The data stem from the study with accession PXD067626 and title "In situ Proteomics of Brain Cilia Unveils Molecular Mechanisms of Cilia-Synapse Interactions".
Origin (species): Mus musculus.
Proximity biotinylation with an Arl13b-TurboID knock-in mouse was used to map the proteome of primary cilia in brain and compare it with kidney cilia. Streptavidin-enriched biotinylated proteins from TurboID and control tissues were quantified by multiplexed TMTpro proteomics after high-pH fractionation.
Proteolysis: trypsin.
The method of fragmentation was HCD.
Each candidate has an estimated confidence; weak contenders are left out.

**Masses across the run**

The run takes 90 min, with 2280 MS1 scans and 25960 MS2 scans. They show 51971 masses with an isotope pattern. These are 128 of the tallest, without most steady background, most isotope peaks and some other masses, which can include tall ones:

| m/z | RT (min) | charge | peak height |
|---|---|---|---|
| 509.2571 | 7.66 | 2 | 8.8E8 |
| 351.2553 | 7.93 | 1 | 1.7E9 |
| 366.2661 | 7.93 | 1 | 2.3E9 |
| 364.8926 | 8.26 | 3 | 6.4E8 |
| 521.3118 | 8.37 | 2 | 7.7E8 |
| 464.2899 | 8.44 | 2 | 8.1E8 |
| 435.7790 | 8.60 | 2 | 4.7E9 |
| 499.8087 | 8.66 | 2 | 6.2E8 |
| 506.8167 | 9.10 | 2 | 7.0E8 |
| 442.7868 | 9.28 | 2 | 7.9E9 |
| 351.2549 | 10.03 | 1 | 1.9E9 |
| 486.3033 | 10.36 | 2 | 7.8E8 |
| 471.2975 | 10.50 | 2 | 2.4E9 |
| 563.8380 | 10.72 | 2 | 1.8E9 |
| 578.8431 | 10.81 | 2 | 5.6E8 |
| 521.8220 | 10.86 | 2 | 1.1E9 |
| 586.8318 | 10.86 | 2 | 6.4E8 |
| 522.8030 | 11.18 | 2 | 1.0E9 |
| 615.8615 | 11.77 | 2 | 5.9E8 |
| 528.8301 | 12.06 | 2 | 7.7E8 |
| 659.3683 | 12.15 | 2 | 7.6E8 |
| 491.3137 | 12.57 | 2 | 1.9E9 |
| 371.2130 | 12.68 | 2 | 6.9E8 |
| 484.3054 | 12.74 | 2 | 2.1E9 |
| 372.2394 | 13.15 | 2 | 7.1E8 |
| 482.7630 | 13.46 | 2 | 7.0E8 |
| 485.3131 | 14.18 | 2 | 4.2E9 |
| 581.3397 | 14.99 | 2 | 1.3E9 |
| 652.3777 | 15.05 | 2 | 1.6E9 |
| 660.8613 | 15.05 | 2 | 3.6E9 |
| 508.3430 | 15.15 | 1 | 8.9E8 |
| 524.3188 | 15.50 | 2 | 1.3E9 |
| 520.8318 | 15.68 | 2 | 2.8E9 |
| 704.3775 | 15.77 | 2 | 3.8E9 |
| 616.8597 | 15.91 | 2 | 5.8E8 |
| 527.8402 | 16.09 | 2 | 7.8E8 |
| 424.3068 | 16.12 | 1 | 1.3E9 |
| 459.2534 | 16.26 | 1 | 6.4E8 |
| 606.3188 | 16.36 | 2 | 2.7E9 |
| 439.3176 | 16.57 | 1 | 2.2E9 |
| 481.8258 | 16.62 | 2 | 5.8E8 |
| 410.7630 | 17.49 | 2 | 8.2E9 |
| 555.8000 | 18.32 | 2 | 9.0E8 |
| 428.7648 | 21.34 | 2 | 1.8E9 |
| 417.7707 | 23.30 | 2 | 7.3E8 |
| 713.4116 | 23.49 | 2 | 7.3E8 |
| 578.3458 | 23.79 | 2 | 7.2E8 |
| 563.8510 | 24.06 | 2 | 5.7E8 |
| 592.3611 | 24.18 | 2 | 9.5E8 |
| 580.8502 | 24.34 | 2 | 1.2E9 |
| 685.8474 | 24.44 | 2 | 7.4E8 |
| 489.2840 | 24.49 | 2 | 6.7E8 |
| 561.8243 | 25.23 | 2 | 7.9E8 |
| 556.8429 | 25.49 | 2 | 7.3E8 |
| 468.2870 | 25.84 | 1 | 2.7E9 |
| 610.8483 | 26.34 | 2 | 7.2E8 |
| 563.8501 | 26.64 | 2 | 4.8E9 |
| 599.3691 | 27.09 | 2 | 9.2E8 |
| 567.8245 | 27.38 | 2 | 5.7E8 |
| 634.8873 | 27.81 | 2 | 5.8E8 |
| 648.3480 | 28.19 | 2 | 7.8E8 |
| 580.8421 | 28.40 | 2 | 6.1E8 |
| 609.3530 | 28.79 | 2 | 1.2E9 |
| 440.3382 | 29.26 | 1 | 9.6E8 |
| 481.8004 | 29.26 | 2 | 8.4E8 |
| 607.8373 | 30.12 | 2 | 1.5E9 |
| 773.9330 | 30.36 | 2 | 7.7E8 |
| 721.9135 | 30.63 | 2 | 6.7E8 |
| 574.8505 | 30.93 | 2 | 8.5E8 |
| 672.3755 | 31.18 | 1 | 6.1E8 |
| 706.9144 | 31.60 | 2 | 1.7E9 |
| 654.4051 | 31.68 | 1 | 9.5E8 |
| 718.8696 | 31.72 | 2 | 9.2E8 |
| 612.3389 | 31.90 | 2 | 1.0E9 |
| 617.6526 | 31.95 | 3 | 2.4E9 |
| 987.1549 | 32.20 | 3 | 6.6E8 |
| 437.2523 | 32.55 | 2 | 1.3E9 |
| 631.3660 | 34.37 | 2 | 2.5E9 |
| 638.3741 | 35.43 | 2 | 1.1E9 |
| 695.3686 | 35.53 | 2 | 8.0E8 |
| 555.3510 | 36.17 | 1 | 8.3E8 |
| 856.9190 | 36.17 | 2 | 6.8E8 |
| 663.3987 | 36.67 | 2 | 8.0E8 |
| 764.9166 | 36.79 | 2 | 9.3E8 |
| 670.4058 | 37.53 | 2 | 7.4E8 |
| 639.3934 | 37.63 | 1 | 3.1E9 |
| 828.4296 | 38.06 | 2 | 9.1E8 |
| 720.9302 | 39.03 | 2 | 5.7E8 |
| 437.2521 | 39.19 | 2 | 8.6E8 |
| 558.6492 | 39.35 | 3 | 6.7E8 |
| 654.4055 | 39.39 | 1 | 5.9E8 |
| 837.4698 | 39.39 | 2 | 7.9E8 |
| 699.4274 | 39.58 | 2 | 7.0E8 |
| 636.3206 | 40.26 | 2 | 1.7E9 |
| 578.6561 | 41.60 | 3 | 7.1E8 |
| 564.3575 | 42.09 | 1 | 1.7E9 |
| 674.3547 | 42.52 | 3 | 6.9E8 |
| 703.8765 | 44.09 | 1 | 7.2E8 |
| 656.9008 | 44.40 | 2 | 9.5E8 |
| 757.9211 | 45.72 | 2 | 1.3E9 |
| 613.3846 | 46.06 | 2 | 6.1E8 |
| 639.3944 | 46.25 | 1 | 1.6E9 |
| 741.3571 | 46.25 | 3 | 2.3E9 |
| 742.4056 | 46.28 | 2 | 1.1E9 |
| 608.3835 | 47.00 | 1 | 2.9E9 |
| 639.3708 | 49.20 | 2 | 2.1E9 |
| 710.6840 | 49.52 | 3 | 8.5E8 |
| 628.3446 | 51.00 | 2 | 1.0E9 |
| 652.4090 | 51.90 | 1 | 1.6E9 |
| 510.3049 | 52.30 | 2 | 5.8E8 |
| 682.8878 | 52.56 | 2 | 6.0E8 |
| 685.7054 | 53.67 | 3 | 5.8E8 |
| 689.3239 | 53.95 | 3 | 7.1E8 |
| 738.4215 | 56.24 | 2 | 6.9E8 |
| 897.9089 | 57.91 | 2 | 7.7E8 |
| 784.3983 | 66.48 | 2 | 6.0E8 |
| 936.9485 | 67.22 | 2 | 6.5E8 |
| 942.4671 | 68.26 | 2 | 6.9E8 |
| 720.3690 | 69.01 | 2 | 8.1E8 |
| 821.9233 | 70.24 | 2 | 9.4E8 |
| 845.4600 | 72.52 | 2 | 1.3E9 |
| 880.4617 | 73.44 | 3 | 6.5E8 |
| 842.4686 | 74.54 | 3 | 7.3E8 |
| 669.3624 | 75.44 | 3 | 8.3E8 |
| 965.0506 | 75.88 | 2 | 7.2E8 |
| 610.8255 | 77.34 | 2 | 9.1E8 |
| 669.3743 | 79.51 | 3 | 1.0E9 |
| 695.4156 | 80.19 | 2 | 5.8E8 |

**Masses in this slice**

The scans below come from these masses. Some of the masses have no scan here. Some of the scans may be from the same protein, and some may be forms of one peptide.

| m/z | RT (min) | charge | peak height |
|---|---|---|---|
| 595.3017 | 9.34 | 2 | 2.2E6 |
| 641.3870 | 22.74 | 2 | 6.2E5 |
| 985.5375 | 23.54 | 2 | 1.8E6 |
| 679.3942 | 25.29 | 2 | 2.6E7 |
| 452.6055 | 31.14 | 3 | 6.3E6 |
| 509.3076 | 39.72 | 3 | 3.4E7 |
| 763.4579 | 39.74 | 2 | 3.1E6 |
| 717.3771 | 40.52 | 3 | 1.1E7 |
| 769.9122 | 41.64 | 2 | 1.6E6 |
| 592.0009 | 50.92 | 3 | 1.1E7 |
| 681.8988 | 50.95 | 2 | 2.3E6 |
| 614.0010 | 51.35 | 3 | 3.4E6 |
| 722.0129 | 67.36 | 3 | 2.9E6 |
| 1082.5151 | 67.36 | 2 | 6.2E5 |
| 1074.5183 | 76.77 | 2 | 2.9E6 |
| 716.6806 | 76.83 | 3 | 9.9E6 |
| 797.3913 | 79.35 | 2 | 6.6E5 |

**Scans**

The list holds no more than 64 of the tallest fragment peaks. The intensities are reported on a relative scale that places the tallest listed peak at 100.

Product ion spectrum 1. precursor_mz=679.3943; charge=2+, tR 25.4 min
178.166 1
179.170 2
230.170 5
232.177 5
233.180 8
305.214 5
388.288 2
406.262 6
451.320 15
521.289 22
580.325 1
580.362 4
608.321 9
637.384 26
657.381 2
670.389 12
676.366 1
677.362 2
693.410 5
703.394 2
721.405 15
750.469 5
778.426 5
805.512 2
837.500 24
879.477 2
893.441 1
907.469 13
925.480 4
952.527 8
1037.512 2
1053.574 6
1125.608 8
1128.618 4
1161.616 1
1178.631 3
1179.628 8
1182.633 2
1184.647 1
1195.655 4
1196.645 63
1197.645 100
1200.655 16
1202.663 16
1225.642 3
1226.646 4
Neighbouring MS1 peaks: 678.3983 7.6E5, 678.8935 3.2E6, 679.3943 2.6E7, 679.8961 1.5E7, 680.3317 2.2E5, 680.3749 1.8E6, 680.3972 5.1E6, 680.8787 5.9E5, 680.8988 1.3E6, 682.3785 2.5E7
Assignments:
451.32,y1 +K[TMTpro]
580.36,y2 +E
637.38,y3 +G
750.47,y4 +I
837.50,y5 +S
952.53,y6 +D
406.26,b1 +[TMTpro]-T
521.29,b2 +D
608.32,b3 +S
721.41,b4 +I
778.43,b5 +G
907.47,b6 +E
703.39,b4-H2O
580.33,a3
693.41,a4
879.48,a6
670.39,parent-H2O^2
305.21,cleaved tag
Candidate: [TMTpro]-TDSIGEK[TMTpro]
P(correct): 0.99
From: Protein MON2 homolog (Mon2, Q80TL7)

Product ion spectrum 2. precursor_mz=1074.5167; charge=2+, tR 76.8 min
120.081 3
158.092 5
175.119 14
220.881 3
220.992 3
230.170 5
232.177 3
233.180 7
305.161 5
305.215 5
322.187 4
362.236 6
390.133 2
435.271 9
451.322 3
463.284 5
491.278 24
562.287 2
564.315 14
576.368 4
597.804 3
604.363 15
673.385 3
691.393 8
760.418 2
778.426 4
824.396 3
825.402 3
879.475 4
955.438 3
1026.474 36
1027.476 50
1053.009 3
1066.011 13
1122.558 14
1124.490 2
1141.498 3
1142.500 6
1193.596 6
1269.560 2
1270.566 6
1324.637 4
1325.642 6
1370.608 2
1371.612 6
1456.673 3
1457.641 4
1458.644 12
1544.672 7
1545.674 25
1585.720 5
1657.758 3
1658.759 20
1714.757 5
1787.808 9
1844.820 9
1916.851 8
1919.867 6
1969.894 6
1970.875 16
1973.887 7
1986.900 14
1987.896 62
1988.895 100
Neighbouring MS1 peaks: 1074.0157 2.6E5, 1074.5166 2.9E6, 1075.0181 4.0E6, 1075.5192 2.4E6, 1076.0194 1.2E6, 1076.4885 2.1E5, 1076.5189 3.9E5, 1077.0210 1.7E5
Assignments:
175.12,y1 +R
322.19,y2 +F
435.27,y3 +I
564.32,y4 +E
824.40,y6 +ME
955.44,y7 +M
1026.47,y8 +A
1141.50,y9 +D
1269.56,y10 +Q
1370.61,y11 +T
1457.64,y12 +S
1544.67,y13 +S
1657.76,y14 +I
362.24,b1 +[TMTpro]-G
491.28,b2 +E
604.36,b3 +I
691.39,b4 +S
778.43,b5 +S
879.48,b6 +T
1122.56,b8 +QD
1193.60,b9 +A
1324.64,b10 +M
158.09,y1-NH3
305.16,y2-NH3
673.39,b4-H2O
760.42,b5-H2O
463.28,a2
576.37,a3
1066.01,parent-NH3^2
390.13,internal MEE
120.08,F immonium
305.22,cleaved tag
825.40,y6 M+1
Candidate: [TMTpro]-GEISSTQDAMMEEIFR
P(correct): 0.99
From: Bleomycin hydrolase (Blmh, Q8R016)

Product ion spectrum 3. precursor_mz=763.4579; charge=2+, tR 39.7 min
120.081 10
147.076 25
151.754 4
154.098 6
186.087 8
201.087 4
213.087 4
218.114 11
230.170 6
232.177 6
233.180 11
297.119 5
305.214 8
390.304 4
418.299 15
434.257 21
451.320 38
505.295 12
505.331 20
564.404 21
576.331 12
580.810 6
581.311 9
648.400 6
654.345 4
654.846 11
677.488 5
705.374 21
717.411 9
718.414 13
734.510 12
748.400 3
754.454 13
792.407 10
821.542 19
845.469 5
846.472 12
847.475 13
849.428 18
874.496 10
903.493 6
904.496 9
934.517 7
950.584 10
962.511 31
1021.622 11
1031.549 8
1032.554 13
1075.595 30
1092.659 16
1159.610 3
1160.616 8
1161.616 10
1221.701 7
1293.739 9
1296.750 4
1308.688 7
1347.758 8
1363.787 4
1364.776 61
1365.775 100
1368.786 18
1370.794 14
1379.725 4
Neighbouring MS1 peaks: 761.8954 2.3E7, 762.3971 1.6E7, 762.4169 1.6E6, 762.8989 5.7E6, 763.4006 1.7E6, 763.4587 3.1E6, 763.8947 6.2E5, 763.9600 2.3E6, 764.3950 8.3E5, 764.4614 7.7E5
Assignments:
451.32,y1 +K[TMTpro]
564.40,y2 +I
677.49,y3 +I
734.51,y4 +G
821.54,y5 +S
950.58,y6 +E
1021.62,y7 +A
1092.66,y8 +A
434.26,b1 +[TMTpro]-E
505.30,b2 +A
576.33,b3 +A
705.37,b4 +E
792.41,b5 +S
849.43,b6 +G
962.51,b7 +I
1075.60,b8 +I
934.52,a7
754.45,parent-H2O^2
305.21,cleaved tag
Candidate: [TMTpro]-EAAESGIIK[TMTpro]
P(correct): 0.99
From: Protein MON2 homolog (Mon2, Q80TL7)

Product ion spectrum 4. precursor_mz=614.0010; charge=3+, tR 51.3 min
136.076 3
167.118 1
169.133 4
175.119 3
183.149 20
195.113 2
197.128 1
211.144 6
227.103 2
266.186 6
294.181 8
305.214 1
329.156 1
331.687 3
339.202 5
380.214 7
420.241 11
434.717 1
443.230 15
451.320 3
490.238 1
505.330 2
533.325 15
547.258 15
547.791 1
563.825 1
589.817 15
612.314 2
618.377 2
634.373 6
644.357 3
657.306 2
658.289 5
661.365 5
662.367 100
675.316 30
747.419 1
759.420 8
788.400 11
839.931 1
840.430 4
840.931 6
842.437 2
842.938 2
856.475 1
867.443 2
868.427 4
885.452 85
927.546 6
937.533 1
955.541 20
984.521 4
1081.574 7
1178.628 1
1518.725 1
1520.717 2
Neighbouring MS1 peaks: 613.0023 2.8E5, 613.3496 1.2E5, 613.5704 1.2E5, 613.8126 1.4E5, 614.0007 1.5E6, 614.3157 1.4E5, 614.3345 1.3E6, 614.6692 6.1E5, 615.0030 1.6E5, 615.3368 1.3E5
Assignments:
175.12,y1 +R
490.24,y4 +NSN
547.26,y5 +G
675.32,y6 +Q
788.40,y7 +I
885.45,y8 +P
443.23,y8^2
984.52,y9 +V
1081.57,y10 +P
1178.63,y11 +P
589.82,y11^2
420.24,b1 +[TMTpro]-D
533.33,b2 +I
662.37,b3 +E
759.42,b4 +P
856.48,b5 +P
955.54,b6 +V
657.31,y6-H2O
658.29,y6-NH3
329.16,y6-H2O^2
867.44,y8-H2O
868.43,y8-NH3
434.72,y8-NH3^2
644.36,b3-H2O
937.53,b6-H2O
505.33,a2
634.37,a3
927.55,a6
167.12,internal PP-CO
169.13,internal PV-CO
183.15,internal PI-CO
195.11,internal PP
197.13,internal PV
211.14,internal PI
227.10,internal EP
294.18,internal PPV
339.20,internal PIQ
305.21,cleaved tag
Candidate: [TMTpro]-DIEPPVPIQGNSNR
P(correct): 0.99
From: Protein MON2 homolog (Mon2, Q80TL7)

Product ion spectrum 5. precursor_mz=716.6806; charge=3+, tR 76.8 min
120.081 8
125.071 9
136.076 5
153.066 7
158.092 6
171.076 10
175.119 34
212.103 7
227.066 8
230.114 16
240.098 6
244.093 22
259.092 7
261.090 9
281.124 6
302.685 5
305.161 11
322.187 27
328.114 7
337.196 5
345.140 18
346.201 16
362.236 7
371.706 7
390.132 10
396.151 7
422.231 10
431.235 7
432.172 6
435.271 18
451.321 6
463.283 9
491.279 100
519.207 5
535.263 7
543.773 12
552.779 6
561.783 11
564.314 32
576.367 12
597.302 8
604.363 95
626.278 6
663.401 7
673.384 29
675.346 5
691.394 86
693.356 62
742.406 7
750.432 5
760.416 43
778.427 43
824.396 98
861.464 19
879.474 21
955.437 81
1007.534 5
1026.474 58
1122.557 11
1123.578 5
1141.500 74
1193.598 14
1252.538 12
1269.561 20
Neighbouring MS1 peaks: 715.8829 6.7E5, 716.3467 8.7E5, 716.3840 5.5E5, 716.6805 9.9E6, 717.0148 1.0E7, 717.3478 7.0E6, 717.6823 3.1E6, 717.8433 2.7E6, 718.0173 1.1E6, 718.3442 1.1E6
The same neutral mass as scan 2, at another charge and at about the same time. Recurring here: scan 2's y2, y3, y4, y6, y7, y8, y9 and y10.
Assignments:
175.12,y1 +R
322.19,y2 +F
435.27,y3 +I
564.31,y4 +E
693.36,y5 +E
824.40,y6 +M
955.44,y7 +M
1026.47,y8 +A
1141.50,y9 +D
1269.56,y10 +Q
362.24,b1 +[TMTpro]-G
491.28,b2 +E
604.36,b3 +I
691.39,b4 +S
778.43,b5 +S
879.47,b6 +T
1007.53,b7 +Q
1122.56,b8 +D
1193.60,b9 +A
158.09,y1-NH3
305.16,y2-NH3
675.35,y5-H2O
1252.54,y10-NH3
626.28,y10-H2O^2
673.38,b4-H2O
760.42,b5-H2O
861.46,b6-H2O
463.28,a2
576.37,a3
663.40,a4
750.43,a5
212.10,internal TQ-H2O
230.11,internal TQ
244.09,internal QD
259.09,internal EE
261.09,internal ME
345.14,internal TQD
390.13,internal MEE
432.17,internal STQD
120.08,F immonium
Candidate: [TMTpro]-GEISSTQDAMMEEIFR
P(correct): 0.99
From: Bleomycin hydrolase (Blmh, Q8R016)

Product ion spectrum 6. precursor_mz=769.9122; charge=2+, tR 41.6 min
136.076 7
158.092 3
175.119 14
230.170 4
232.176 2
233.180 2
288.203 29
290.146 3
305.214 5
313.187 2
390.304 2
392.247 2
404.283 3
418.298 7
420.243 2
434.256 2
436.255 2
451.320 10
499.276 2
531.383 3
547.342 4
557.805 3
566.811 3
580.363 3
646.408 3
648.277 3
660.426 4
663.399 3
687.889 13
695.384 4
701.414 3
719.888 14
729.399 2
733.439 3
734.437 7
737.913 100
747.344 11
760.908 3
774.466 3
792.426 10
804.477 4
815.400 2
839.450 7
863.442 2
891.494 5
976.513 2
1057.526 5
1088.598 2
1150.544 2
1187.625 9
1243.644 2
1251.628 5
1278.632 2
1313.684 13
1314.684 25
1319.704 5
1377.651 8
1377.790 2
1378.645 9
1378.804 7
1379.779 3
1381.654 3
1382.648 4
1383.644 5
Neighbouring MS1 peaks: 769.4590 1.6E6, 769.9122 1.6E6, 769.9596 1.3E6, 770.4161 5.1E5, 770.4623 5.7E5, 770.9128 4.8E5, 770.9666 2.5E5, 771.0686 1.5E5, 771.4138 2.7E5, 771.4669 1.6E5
Assignments:
175.12,y1 +R
288.20,y2 +L
418.30,b1 +[TMTpro]-L
531.38,b2 +L
660.43,b3 +E
774.47,b4 +N
1251.63,b8
158.09,y1-NH3
747.34,y6-H2O
815.40,y7-CH4SO
1057.53,y9-CH4SO
1187.63,b8-CH4SO
390.30,a1
737.91,parent-CH4SO^2
760.91,parent-H2O^2
305.21,cleaved tag
Candidate: [TMTpro]-LLENM[Oxidation]QSDLR
P(correct): 0.99
From: Protein MON2 homolog (Mon2, Q80TL7)

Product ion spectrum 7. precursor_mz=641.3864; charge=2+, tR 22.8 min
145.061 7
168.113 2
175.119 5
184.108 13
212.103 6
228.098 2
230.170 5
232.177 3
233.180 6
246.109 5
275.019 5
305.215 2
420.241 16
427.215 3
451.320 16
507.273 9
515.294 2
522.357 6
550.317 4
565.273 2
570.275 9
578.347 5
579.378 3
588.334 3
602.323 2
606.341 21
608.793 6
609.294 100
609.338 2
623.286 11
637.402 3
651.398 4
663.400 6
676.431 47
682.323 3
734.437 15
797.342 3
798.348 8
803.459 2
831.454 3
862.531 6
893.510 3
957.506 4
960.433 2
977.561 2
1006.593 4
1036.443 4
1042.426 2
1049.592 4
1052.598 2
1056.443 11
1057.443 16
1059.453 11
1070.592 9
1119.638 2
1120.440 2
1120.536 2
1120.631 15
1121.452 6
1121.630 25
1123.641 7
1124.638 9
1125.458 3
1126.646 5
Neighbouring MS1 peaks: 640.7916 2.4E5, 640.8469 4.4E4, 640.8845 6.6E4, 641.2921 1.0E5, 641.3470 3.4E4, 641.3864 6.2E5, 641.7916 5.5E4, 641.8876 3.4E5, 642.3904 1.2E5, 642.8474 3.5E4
Assignments:
451.32,y1 +K[TMTpro]
522.36,y2 +A
579.38,y3 +G
676.43,y4 +P
862.53,y6 +SV
420.24,b1 +[TMTpro]-D
507.27,b2 +S
606.34,b3 +V
831.45,b6 +PGA
588.33,b3-H2O
578.35,a3
803.46,a6
305.22,cleaved tag
Candidate: [TMTpro]-DSVPGAK[TMTpro]
P(correct): 0.99
From: WD repeat-containing protein 91 (Wdr91, Q7TMQ7)

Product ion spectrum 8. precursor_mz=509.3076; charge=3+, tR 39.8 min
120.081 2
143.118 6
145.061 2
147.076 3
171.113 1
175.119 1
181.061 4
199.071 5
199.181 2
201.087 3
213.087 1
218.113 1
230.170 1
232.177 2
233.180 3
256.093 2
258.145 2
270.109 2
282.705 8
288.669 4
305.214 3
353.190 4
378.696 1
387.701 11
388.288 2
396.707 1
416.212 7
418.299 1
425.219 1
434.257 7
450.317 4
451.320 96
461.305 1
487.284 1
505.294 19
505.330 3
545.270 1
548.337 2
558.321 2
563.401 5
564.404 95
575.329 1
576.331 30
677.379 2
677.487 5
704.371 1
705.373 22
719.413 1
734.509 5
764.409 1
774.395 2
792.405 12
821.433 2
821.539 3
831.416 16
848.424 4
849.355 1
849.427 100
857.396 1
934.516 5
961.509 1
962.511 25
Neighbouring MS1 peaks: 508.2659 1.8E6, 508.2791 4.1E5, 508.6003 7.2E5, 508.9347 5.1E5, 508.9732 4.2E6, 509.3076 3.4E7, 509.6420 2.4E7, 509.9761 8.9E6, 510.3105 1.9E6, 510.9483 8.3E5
Same neutral mass as scan 3, at another charge and at about the same time. Shared peaks include scan 3's b5, b6, b7, y1, y2, y3, y4 and y5.
Assignments:
451.32,y1 +K[TMTpro]
564.40,y2 +I
282.71,y2^2
677.49,y3 +I
734.51,y4 +G
821.54,y5 +S
434.26,b1 +[TMTpro]-E
505.29,b2 +A
576.33,b3 +A
705.37,b4 +E
792.41,b5 +S
849.43,b6 +G
962.51,b7 +I
487.28,b2-H2O
558.32,b3-H2O
774.40,b5-H2O
831.42,b6-H2O
548.34,a3
677.38,a4
764.41,a5
821.43,a6
934.52,a7
143.12,internal GI-CO
145.06,internal SG
171.11,internal GI
201.09,internal AE
258.15,internal SGI
305.21,cleaved tag
Candidate: [TMTpro]-EAAESGIIK[TMTpro]
P(correct): 0.99
From: Protein MON2 homolog (Mon2, Q80TL7)

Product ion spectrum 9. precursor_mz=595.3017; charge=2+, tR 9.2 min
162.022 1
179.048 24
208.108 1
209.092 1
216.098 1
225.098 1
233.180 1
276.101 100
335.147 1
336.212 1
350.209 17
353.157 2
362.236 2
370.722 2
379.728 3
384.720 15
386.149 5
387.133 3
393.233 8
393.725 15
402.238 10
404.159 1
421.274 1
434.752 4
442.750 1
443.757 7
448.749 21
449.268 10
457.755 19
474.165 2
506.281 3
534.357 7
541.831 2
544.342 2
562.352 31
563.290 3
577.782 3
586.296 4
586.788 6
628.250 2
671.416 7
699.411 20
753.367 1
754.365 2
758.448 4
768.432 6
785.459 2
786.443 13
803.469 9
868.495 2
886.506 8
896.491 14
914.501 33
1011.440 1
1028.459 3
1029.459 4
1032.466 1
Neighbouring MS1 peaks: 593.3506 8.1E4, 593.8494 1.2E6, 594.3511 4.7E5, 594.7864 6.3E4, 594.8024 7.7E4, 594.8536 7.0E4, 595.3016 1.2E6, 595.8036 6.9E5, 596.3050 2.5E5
Assignments:
179.05,y1 +C[Carbamidomethyl]
276.10,y2 +P
404.16,y3 +Q
628.25,y5 +HS
362.24,b1 +[TMTpro]-G
449.27,b2 +S
562.35,b3 +I
699.41,b4 +H
350.21,b4^2
786.44,b5 +S
393.73,b5^2
914.50,b6 +Q
457.76,b6^2
506.28,b7^2 +P
386.15,y3-H2O
387.13,y3-NH3
474.17,y4-NH3
544.34,b3-H2O
768.43,b5-H2O
384.72,b5-H2O^2
896.49,b6-H2O
448.75,b6-H2O^2
421.27,a2
534.36,a3
671.42,a4
758.45,a5
886.51,a6
586.30,parent-H2O^2
586.79,parent-NH3^2
216.10,internal SQ
225.10,internal HS
335.15,internal HSQ-H2O
353.16,internal HSQ
Candidate: [TMTpro]-GSIHSQPC[Carbamidomethyl]
P(correct): 0.99
From: Protein MON2 homolog (Mon2, Q80TL7)

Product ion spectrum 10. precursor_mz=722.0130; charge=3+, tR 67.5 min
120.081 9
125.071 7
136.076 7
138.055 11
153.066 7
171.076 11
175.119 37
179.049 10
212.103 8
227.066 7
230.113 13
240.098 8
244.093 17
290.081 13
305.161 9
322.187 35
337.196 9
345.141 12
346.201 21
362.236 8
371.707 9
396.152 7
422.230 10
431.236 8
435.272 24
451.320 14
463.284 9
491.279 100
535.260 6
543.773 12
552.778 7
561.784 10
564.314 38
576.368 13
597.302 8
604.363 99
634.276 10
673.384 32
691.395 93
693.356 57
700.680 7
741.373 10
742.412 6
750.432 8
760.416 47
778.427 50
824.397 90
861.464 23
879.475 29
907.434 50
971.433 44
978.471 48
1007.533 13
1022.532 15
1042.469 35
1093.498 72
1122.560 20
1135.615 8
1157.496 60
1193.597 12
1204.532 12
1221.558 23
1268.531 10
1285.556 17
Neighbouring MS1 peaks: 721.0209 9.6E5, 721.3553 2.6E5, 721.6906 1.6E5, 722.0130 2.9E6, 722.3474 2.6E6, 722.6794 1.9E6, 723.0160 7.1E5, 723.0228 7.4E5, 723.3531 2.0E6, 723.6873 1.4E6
Compared with scan 5, this peptide measures about 16.00 Da heavier. Shared peaks include scan 5's b8, b9, y1, y2, y3, y4, y5 and y6. Moved by the same mass: scan 5's y7 to 971.43, y8 to 1042.47, y9 to 1157.50, y10 to 1285.56.
Assignments:
175.12,y1 +R
322.19,y2 +F
435.27,y3 +I
564.31,y4 +E
693.36,y5 +E
824.40,y6 +M
971.43,y7 +M[Oxidation]
1042.47,y8 +A
1157.50,y9 +D
1285.56,y10 +Q
362.24,b1 +[TMTpro]-G
491.28,b2 +E
604.36,b3 +I
691.40,b4 +S
778.43,b5 +S
879.48,b6 +T
1007.53,b7 +Q
1122.56,b8 +D
1193.60,b9 +A
305.16,y2-NH3
907.43,y7-CH4SO
978.47,y8-CH4SO
1093.50,y9-CH4SO
1221.56,y10-CH4SO
1268.53,y10-NH3
634.28,y10-H2O^2
673.38,b4-H2O
760.42,b5-H2O
861.46,b6-H2O
463.28,a2
576.37,a3
750.43,a5
700.68,parent-CH4SO^3
212.10,internal TQ-H2O
230.11,internal TQ
244.09,internal QD
345.14,internal TQD
120.08,F immonium
Candidate: [TMTpro]-GEISSTQDAM[Oxidation]MEEIFR
P(correct): 0.95
From: Bleomycin hydrolase (Blmh, Q8R016)

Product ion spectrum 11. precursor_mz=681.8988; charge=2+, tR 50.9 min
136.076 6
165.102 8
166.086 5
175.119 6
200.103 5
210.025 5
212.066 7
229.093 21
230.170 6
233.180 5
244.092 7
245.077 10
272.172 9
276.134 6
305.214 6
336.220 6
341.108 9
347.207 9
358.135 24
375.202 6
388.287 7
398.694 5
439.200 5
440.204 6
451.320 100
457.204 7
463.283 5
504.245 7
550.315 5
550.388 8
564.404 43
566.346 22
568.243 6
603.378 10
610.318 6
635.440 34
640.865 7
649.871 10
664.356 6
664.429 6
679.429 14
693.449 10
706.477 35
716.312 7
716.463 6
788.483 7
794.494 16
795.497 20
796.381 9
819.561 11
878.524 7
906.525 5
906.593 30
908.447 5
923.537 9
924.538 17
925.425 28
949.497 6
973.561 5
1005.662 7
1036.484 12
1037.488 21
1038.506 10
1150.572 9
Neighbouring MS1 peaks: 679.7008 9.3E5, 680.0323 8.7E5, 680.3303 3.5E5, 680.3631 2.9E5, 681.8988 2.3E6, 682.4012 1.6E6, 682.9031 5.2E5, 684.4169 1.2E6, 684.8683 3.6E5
Assignments:
451.32,y1 +K[TMTpro]
564.40,y2 +L
635.44,y3 +A
706.48,y4 +A
819.56,y5 +L
906.59,y6 +S
1005.66,y7 +V
229.09,b2 +NN
358.14,b3 +E
457.20,b4 +V
212.07,b2-NH3
341.11,b3-NH3
244.09,internal NE
305.21,cleaved tag
Candidate: NNEVSLAALK[TMTpro]
P(correct): 0.99
From: Protein MON2 homolog (Mon2, Q80TL7)

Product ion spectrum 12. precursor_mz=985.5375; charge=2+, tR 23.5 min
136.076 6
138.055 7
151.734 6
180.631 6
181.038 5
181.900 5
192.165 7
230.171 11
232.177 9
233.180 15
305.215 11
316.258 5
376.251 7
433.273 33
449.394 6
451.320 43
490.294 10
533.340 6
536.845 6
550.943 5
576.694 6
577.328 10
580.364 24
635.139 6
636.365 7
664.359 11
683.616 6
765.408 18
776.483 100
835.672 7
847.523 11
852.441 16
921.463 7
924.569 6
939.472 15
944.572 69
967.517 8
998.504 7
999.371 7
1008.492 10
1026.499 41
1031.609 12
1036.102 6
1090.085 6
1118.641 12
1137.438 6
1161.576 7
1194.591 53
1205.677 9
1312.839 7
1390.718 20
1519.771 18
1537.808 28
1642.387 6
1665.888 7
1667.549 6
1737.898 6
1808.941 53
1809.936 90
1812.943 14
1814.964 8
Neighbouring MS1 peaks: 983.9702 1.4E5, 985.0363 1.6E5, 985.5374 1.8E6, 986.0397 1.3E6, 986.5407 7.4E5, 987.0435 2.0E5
Assignments:
451.32,y1 +K[TMTpro]
580.36,y2 +E
776.48,y4 +PV
847.52,y5 +A
944.57,y6 +P
1031.61,y7 +S
1118.64,y8 +S
1205.68,y9 +S
1537.81,y13
433.27,b1 +[TMTpro]-Q
490.29,b2 +G
577.33,b3 +S
664.36,b4 +S
765.41,b5 +T
852.44,b6 +S
939.47,b7 +S
1026.50,b8 +S
1194.59,b10 +PA
1390.72,b12 +PV
1519.77,b13 +E
921.46,b7-H2O
1008.49,b8-H2O
636.37,a4
998.50,a8
305.22,cleaved tag
Candidate: [TMTpro]-QGSSTSSSPAPVEK[TMTpro]
P(correct): 0.99
From: Protein MON2 homolog (Mon2, Q80TL7)

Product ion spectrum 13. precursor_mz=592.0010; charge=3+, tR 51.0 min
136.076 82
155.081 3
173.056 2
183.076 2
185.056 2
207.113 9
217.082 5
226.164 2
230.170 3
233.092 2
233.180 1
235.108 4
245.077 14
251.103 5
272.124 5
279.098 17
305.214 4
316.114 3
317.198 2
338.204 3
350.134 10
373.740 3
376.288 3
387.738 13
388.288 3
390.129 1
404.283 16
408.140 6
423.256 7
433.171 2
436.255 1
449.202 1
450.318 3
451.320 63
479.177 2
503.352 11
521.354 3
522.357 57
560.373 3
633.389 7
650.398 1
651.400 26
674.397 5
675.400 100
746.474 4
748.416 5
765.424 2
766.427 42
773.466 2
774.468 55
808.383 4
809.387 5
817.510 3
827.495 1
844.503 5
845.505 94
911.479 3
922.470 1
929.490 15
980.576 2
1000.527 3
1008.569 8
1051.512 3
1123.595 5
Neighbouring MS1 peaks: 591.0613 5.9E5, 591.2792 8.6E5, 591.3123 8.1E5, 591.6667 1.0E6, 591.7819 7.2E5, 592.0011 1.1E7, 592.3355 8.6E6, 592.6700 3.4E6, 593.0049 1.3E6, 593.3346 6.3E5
Assignments:
451.32,y1 +K[TMTpro]
226.16,y1^2
522.36,y2 +A
651.40,y3 +E
766.43,y4 +D
929.49,y5 +Y
1000.53,y6 +A
404.28,b1 +[TMTpro]-V
503.35,b2 +V
560.37,b3 +G
675.40,b4 +D
774.47,b5 +V
845.51,b6 +A
1008.57,b7 +Y
1123.60,b8 +D
633.39,y3-H2O
317.20,y3-H2O^2
748.42,y4-H2O
911.48,y5-H2O
827.50,b6-H2O
376.29,a1
746.47,a5
817.51,a6
980.58,a7
173.06,internal GD
207.11,internal AY-CO
217.08,internal DE-CO
235.11,internal AY
245.08,internal DE
251.10,internal YD-CO
272.12,internal VGD
279.10,internal YD
316.11,internal DEA
350.13,internal AYD
390.13,internal YDE-H2O
408.14,internal YDE
449.20,internal DVAY
479.18,internal AYDE
136.08,Y immonium
305.21,cleaved tag
Candidate: [TMTpro]-VVGDVAYDEAK[TMTpro]
P(correct): 0.99
From: C-1-tetrahydrofolate synthase, cytoplasmic (Mthfd1, Q922D8)

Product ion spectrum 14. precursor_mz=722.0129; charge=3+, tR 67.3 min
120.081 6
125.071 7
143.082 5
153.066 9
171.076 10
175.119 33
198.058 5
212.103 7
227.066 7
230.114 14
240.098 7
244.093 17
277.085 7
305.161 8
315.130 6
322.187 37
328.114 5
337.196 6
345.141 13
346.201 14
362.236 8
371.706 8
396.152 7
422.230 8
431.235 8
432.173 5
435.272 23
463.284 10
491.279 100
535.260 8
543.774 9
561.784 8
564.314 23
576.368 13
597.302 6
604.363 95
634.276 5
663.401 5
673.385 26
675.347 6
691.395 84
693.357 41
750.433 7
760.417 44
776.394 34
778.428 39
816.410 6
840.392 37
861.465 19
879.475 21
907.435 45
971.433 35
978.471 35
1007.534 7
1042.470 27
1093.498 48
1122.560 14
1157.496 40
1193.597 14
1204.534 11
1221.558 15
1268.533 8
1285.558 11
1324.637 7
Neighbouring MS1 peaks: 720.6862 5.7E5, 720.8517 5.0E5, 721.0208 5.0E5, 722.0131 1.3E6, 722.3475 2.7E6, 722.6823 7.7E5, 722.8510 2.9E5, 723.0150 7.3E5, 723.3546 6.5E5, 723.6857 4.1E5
Same precursor as scan 10 and at about the same time. A modification may sit on another residue here, which would move the fragments between the two sites. Recurring here: that scan's y2, y3, y4, y5, y7, y8, y9 and y10.
Assignments:
175.12,y1 +R
322.19,y2 +F
435.27,y3 +I
564.31,y4 +E
693.36,y5 +E
840.39,y6 +M[Oxidation]
971.43,y7 +M
1042.47,y8 +A
1157.50,y9 +D
1285.56,y10 +Q
362.24,b1 +[TMTpro]-G
491.28,b2 +E
604.36,b3 +I
691.40,b4 +S
778.43,b5 +S
879.48,b6 +T
1007.53,b7 +Q
1122.56,b8 +D
1193.60,b9 +A
1324.64,b10 +M
305.16,y2-NH3
675.35,y5-H2O
776.39,y6-CH4SO
907.44,y7-CH4SO
978.47,y8-CH4SO
1093.50,y9-CH4SO
1221.56,y10-CH4SO
1268.53,y10-NH3
634.28,y10-H2O^2
673.39,b4-H2O
760.42,b5-H2O
861.47,b6-H2O
463.28,a2
576.37,a3
663.40,a4
750.43,a5
212.10,internal TQ-H2O
230.11,internal TQ
244.09,internal QD
277.09,internal M[Oxidation]E
315.13,internal QDA
345.14,internal TQD
432.17,internal STQD
120.08,F immonium
Candidate: [TMTpro]-GEISSTQDAMM[Oxidation]EEIFR
P(correct): 0.98
From: Bleomycin hydrolase (Blmh, Q8R016)

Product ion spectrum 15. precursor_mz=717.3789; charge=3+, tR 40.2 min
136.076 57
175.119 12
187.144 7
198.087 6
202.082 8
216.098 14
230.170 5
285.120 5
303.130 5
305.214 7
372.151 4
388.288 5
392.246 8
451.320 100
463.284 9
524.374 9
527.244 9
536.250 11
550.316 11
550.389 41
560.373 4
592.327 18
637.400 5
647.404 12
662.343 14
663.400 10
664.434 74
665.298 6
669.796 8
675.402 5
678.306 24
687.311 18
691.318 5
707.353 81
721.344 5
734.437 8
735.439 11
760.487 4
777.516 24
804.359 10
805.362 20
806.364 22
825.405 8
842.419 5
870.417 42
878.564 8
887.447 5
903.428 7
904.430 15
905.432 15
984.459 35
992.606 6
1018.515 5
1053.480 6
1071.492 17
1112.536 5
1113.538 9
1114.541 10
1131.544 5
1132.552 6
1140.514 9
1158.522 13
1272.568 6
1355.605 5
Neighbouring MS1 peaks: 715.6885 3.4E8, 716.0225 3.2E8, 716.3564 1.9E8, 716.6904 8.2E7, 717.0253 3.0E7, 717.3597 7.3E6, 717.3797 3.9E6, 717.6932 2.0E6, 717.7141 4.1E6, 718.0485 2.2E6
Assignments:
451.32,y1 +K[TMTpro]
550.39,y2 +V
664.43,y3 +N
777.52,y4 +L
878.56,y5 +T
992.61,y6 +N
392.25,b1 +[TMTpro]-S
463.28,b2 +A
592.33,b3 +E
707.35,b4 +D
870.42,b5 +Y
984.46,b6 +N
1071.49,b7 +S
1158.52,b8 +S
1272.57,b9 +N
647.40,y3-NH3
760.49,y4-NH3
1053.48,b7-H2O
1140.51,b8-H2O
1355.61,b10-H2O
842.42,a5
198.09,internal NT-H2O
202.08,internal NS
216.10,internal NT
285.12,internal SNT-H2O
303.13,internal SNT
136.08,Y immonium
305.21,cleaved tag
Candidate: [TMTpro]-SAEDYNSSNTLNVK[TMTpro]
P(correct): 0.99
From: Serine/threonine-protein kinase PAK 1 (Pak1, O88643)

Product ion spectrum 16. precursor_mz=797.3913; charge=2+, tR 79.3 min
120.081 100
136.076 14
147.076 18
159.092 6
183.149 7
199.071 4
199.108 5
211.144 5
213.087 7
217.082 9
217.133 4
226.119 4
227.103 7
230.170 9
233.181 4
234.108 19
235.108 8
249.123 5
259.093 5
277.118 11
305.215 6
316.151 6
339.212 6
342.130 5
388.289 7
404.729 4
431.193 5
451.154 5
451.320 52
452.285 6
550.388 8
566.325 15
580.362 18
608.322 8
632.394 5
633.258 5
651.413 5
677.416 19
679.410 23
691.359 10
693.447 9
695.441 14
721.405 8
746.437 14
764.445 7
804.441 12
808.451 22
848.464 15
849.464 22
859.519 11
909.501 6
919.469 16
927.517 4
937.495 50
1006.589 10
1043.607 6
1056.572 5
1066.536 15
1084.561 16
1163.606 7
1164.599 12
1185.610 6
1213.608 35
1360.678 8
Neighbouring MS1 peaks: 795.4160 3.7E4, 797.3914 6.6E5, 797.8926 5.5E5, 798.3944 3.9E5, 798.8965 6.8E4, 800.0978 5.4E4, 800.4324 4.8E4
Assignments:
147.08,y1 +Q
234.11,y2 +S
452.29,b1 +[TMTpro]-F
566.33,b2 +N
679.41,b3 +I
808.45,b4 +E
937.50,b5 +E
1084.56,b6 +F
1213.61,b7 +E
1360.68,b8 +F
217.08,y2-NH3
651.41,a3
909.50,a5
1056.57,a6
1185.61,a7
235.11,internal FS
249.12,internal EF-CO
259.09,internal EE
277.12,internal EF
120.08,F immonium
305.22,cleaved tag
Candidate: [TMTpro]-FNIEEFEFSQ
P(correct): 0.99
From: Bleomycin hydrolase (Blmh, Q8R016)

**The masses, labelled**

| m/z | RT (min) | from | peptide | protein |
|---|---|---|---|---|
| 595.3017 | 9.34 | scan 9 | [TMTpro]-GSIHSQPC[Carbamidomethyl] | Mon2 |
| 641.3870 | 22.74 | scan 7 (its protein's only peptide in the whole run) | [TMTpro]-DSVPGAK[TMTpro] | Wdr91 (rests on one peptide) |
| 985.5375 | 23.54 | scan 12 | [TMTpro]-QGSSTSSSPAPVEK[TMTpro] | Mon2 |
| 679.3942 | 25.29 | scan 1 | [TMTpro]-TDSIGEK[TMTpro] | Mon2 |
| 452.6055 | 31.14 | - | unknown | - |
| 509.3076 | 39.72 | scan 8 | [TMTpro]-EAAESGIIK[TMTpro] | Mon2 |
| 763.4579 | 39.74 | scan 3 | [TMTpro]-EAAESGIIK[TMTpro] | Mon2 |
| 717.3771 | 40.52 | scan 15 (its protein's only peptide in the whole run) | [TMTpro]-SAEDYNSSNTLNVK[TMTpro] | Pak1 (rests on one peptide) |
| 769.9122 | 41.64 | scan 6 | [TMTpro]-LLENM[Oxidation]QSDLR | Mon2 |
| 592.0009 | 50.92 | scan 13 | [TMTpro]-VVGDVAYDEAK[TMTpro] | Mthfd1 |
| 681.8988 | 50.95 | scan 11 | NNEVSLAALK[TMTpro] | Mon2 |
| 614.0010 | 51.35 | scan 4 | [TMTpro]-DIEPPVPIQGNSNR | Mon2 |
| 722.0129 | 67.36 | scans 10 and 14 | [TMTpro]-GEISSTQDAMM[Oxidation]EEIFR | Blmh |
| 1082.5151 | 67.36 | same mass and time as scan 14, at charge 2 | [TMTpro]-GEISSTQDAMM[Oxidation]EEIFR | Blmh |
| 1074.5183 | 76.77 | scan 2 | [TMTpro]-GEISSTQDAMMEEIFR | Blmh |
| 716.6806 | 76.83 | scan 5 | [TMTpro]-GEISSTQDAMMEEIFR | Blmh |
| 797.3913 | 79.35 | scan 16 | [TMTpro]-FNIEEFEFSQ | Blmh |

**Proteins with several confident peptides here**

- Scans 1, 3, 4, 6, 8, 9, 11 and 12: 7 peptides of Protein MON2 homolog (Mon2, Q80TL7). These scans cover residues 13-22, 37-45, 189-202, 290-303, 1156-1165, 1211-1217 and 1554-1561 of its 1715 residues.
- Scans 2, 5, 10, 14 and 16: 2 peptides of Bleomycin hydrolase (Blmh, Q8R016). These scans cover residues 90-99 and 203-218 of its 455 residues.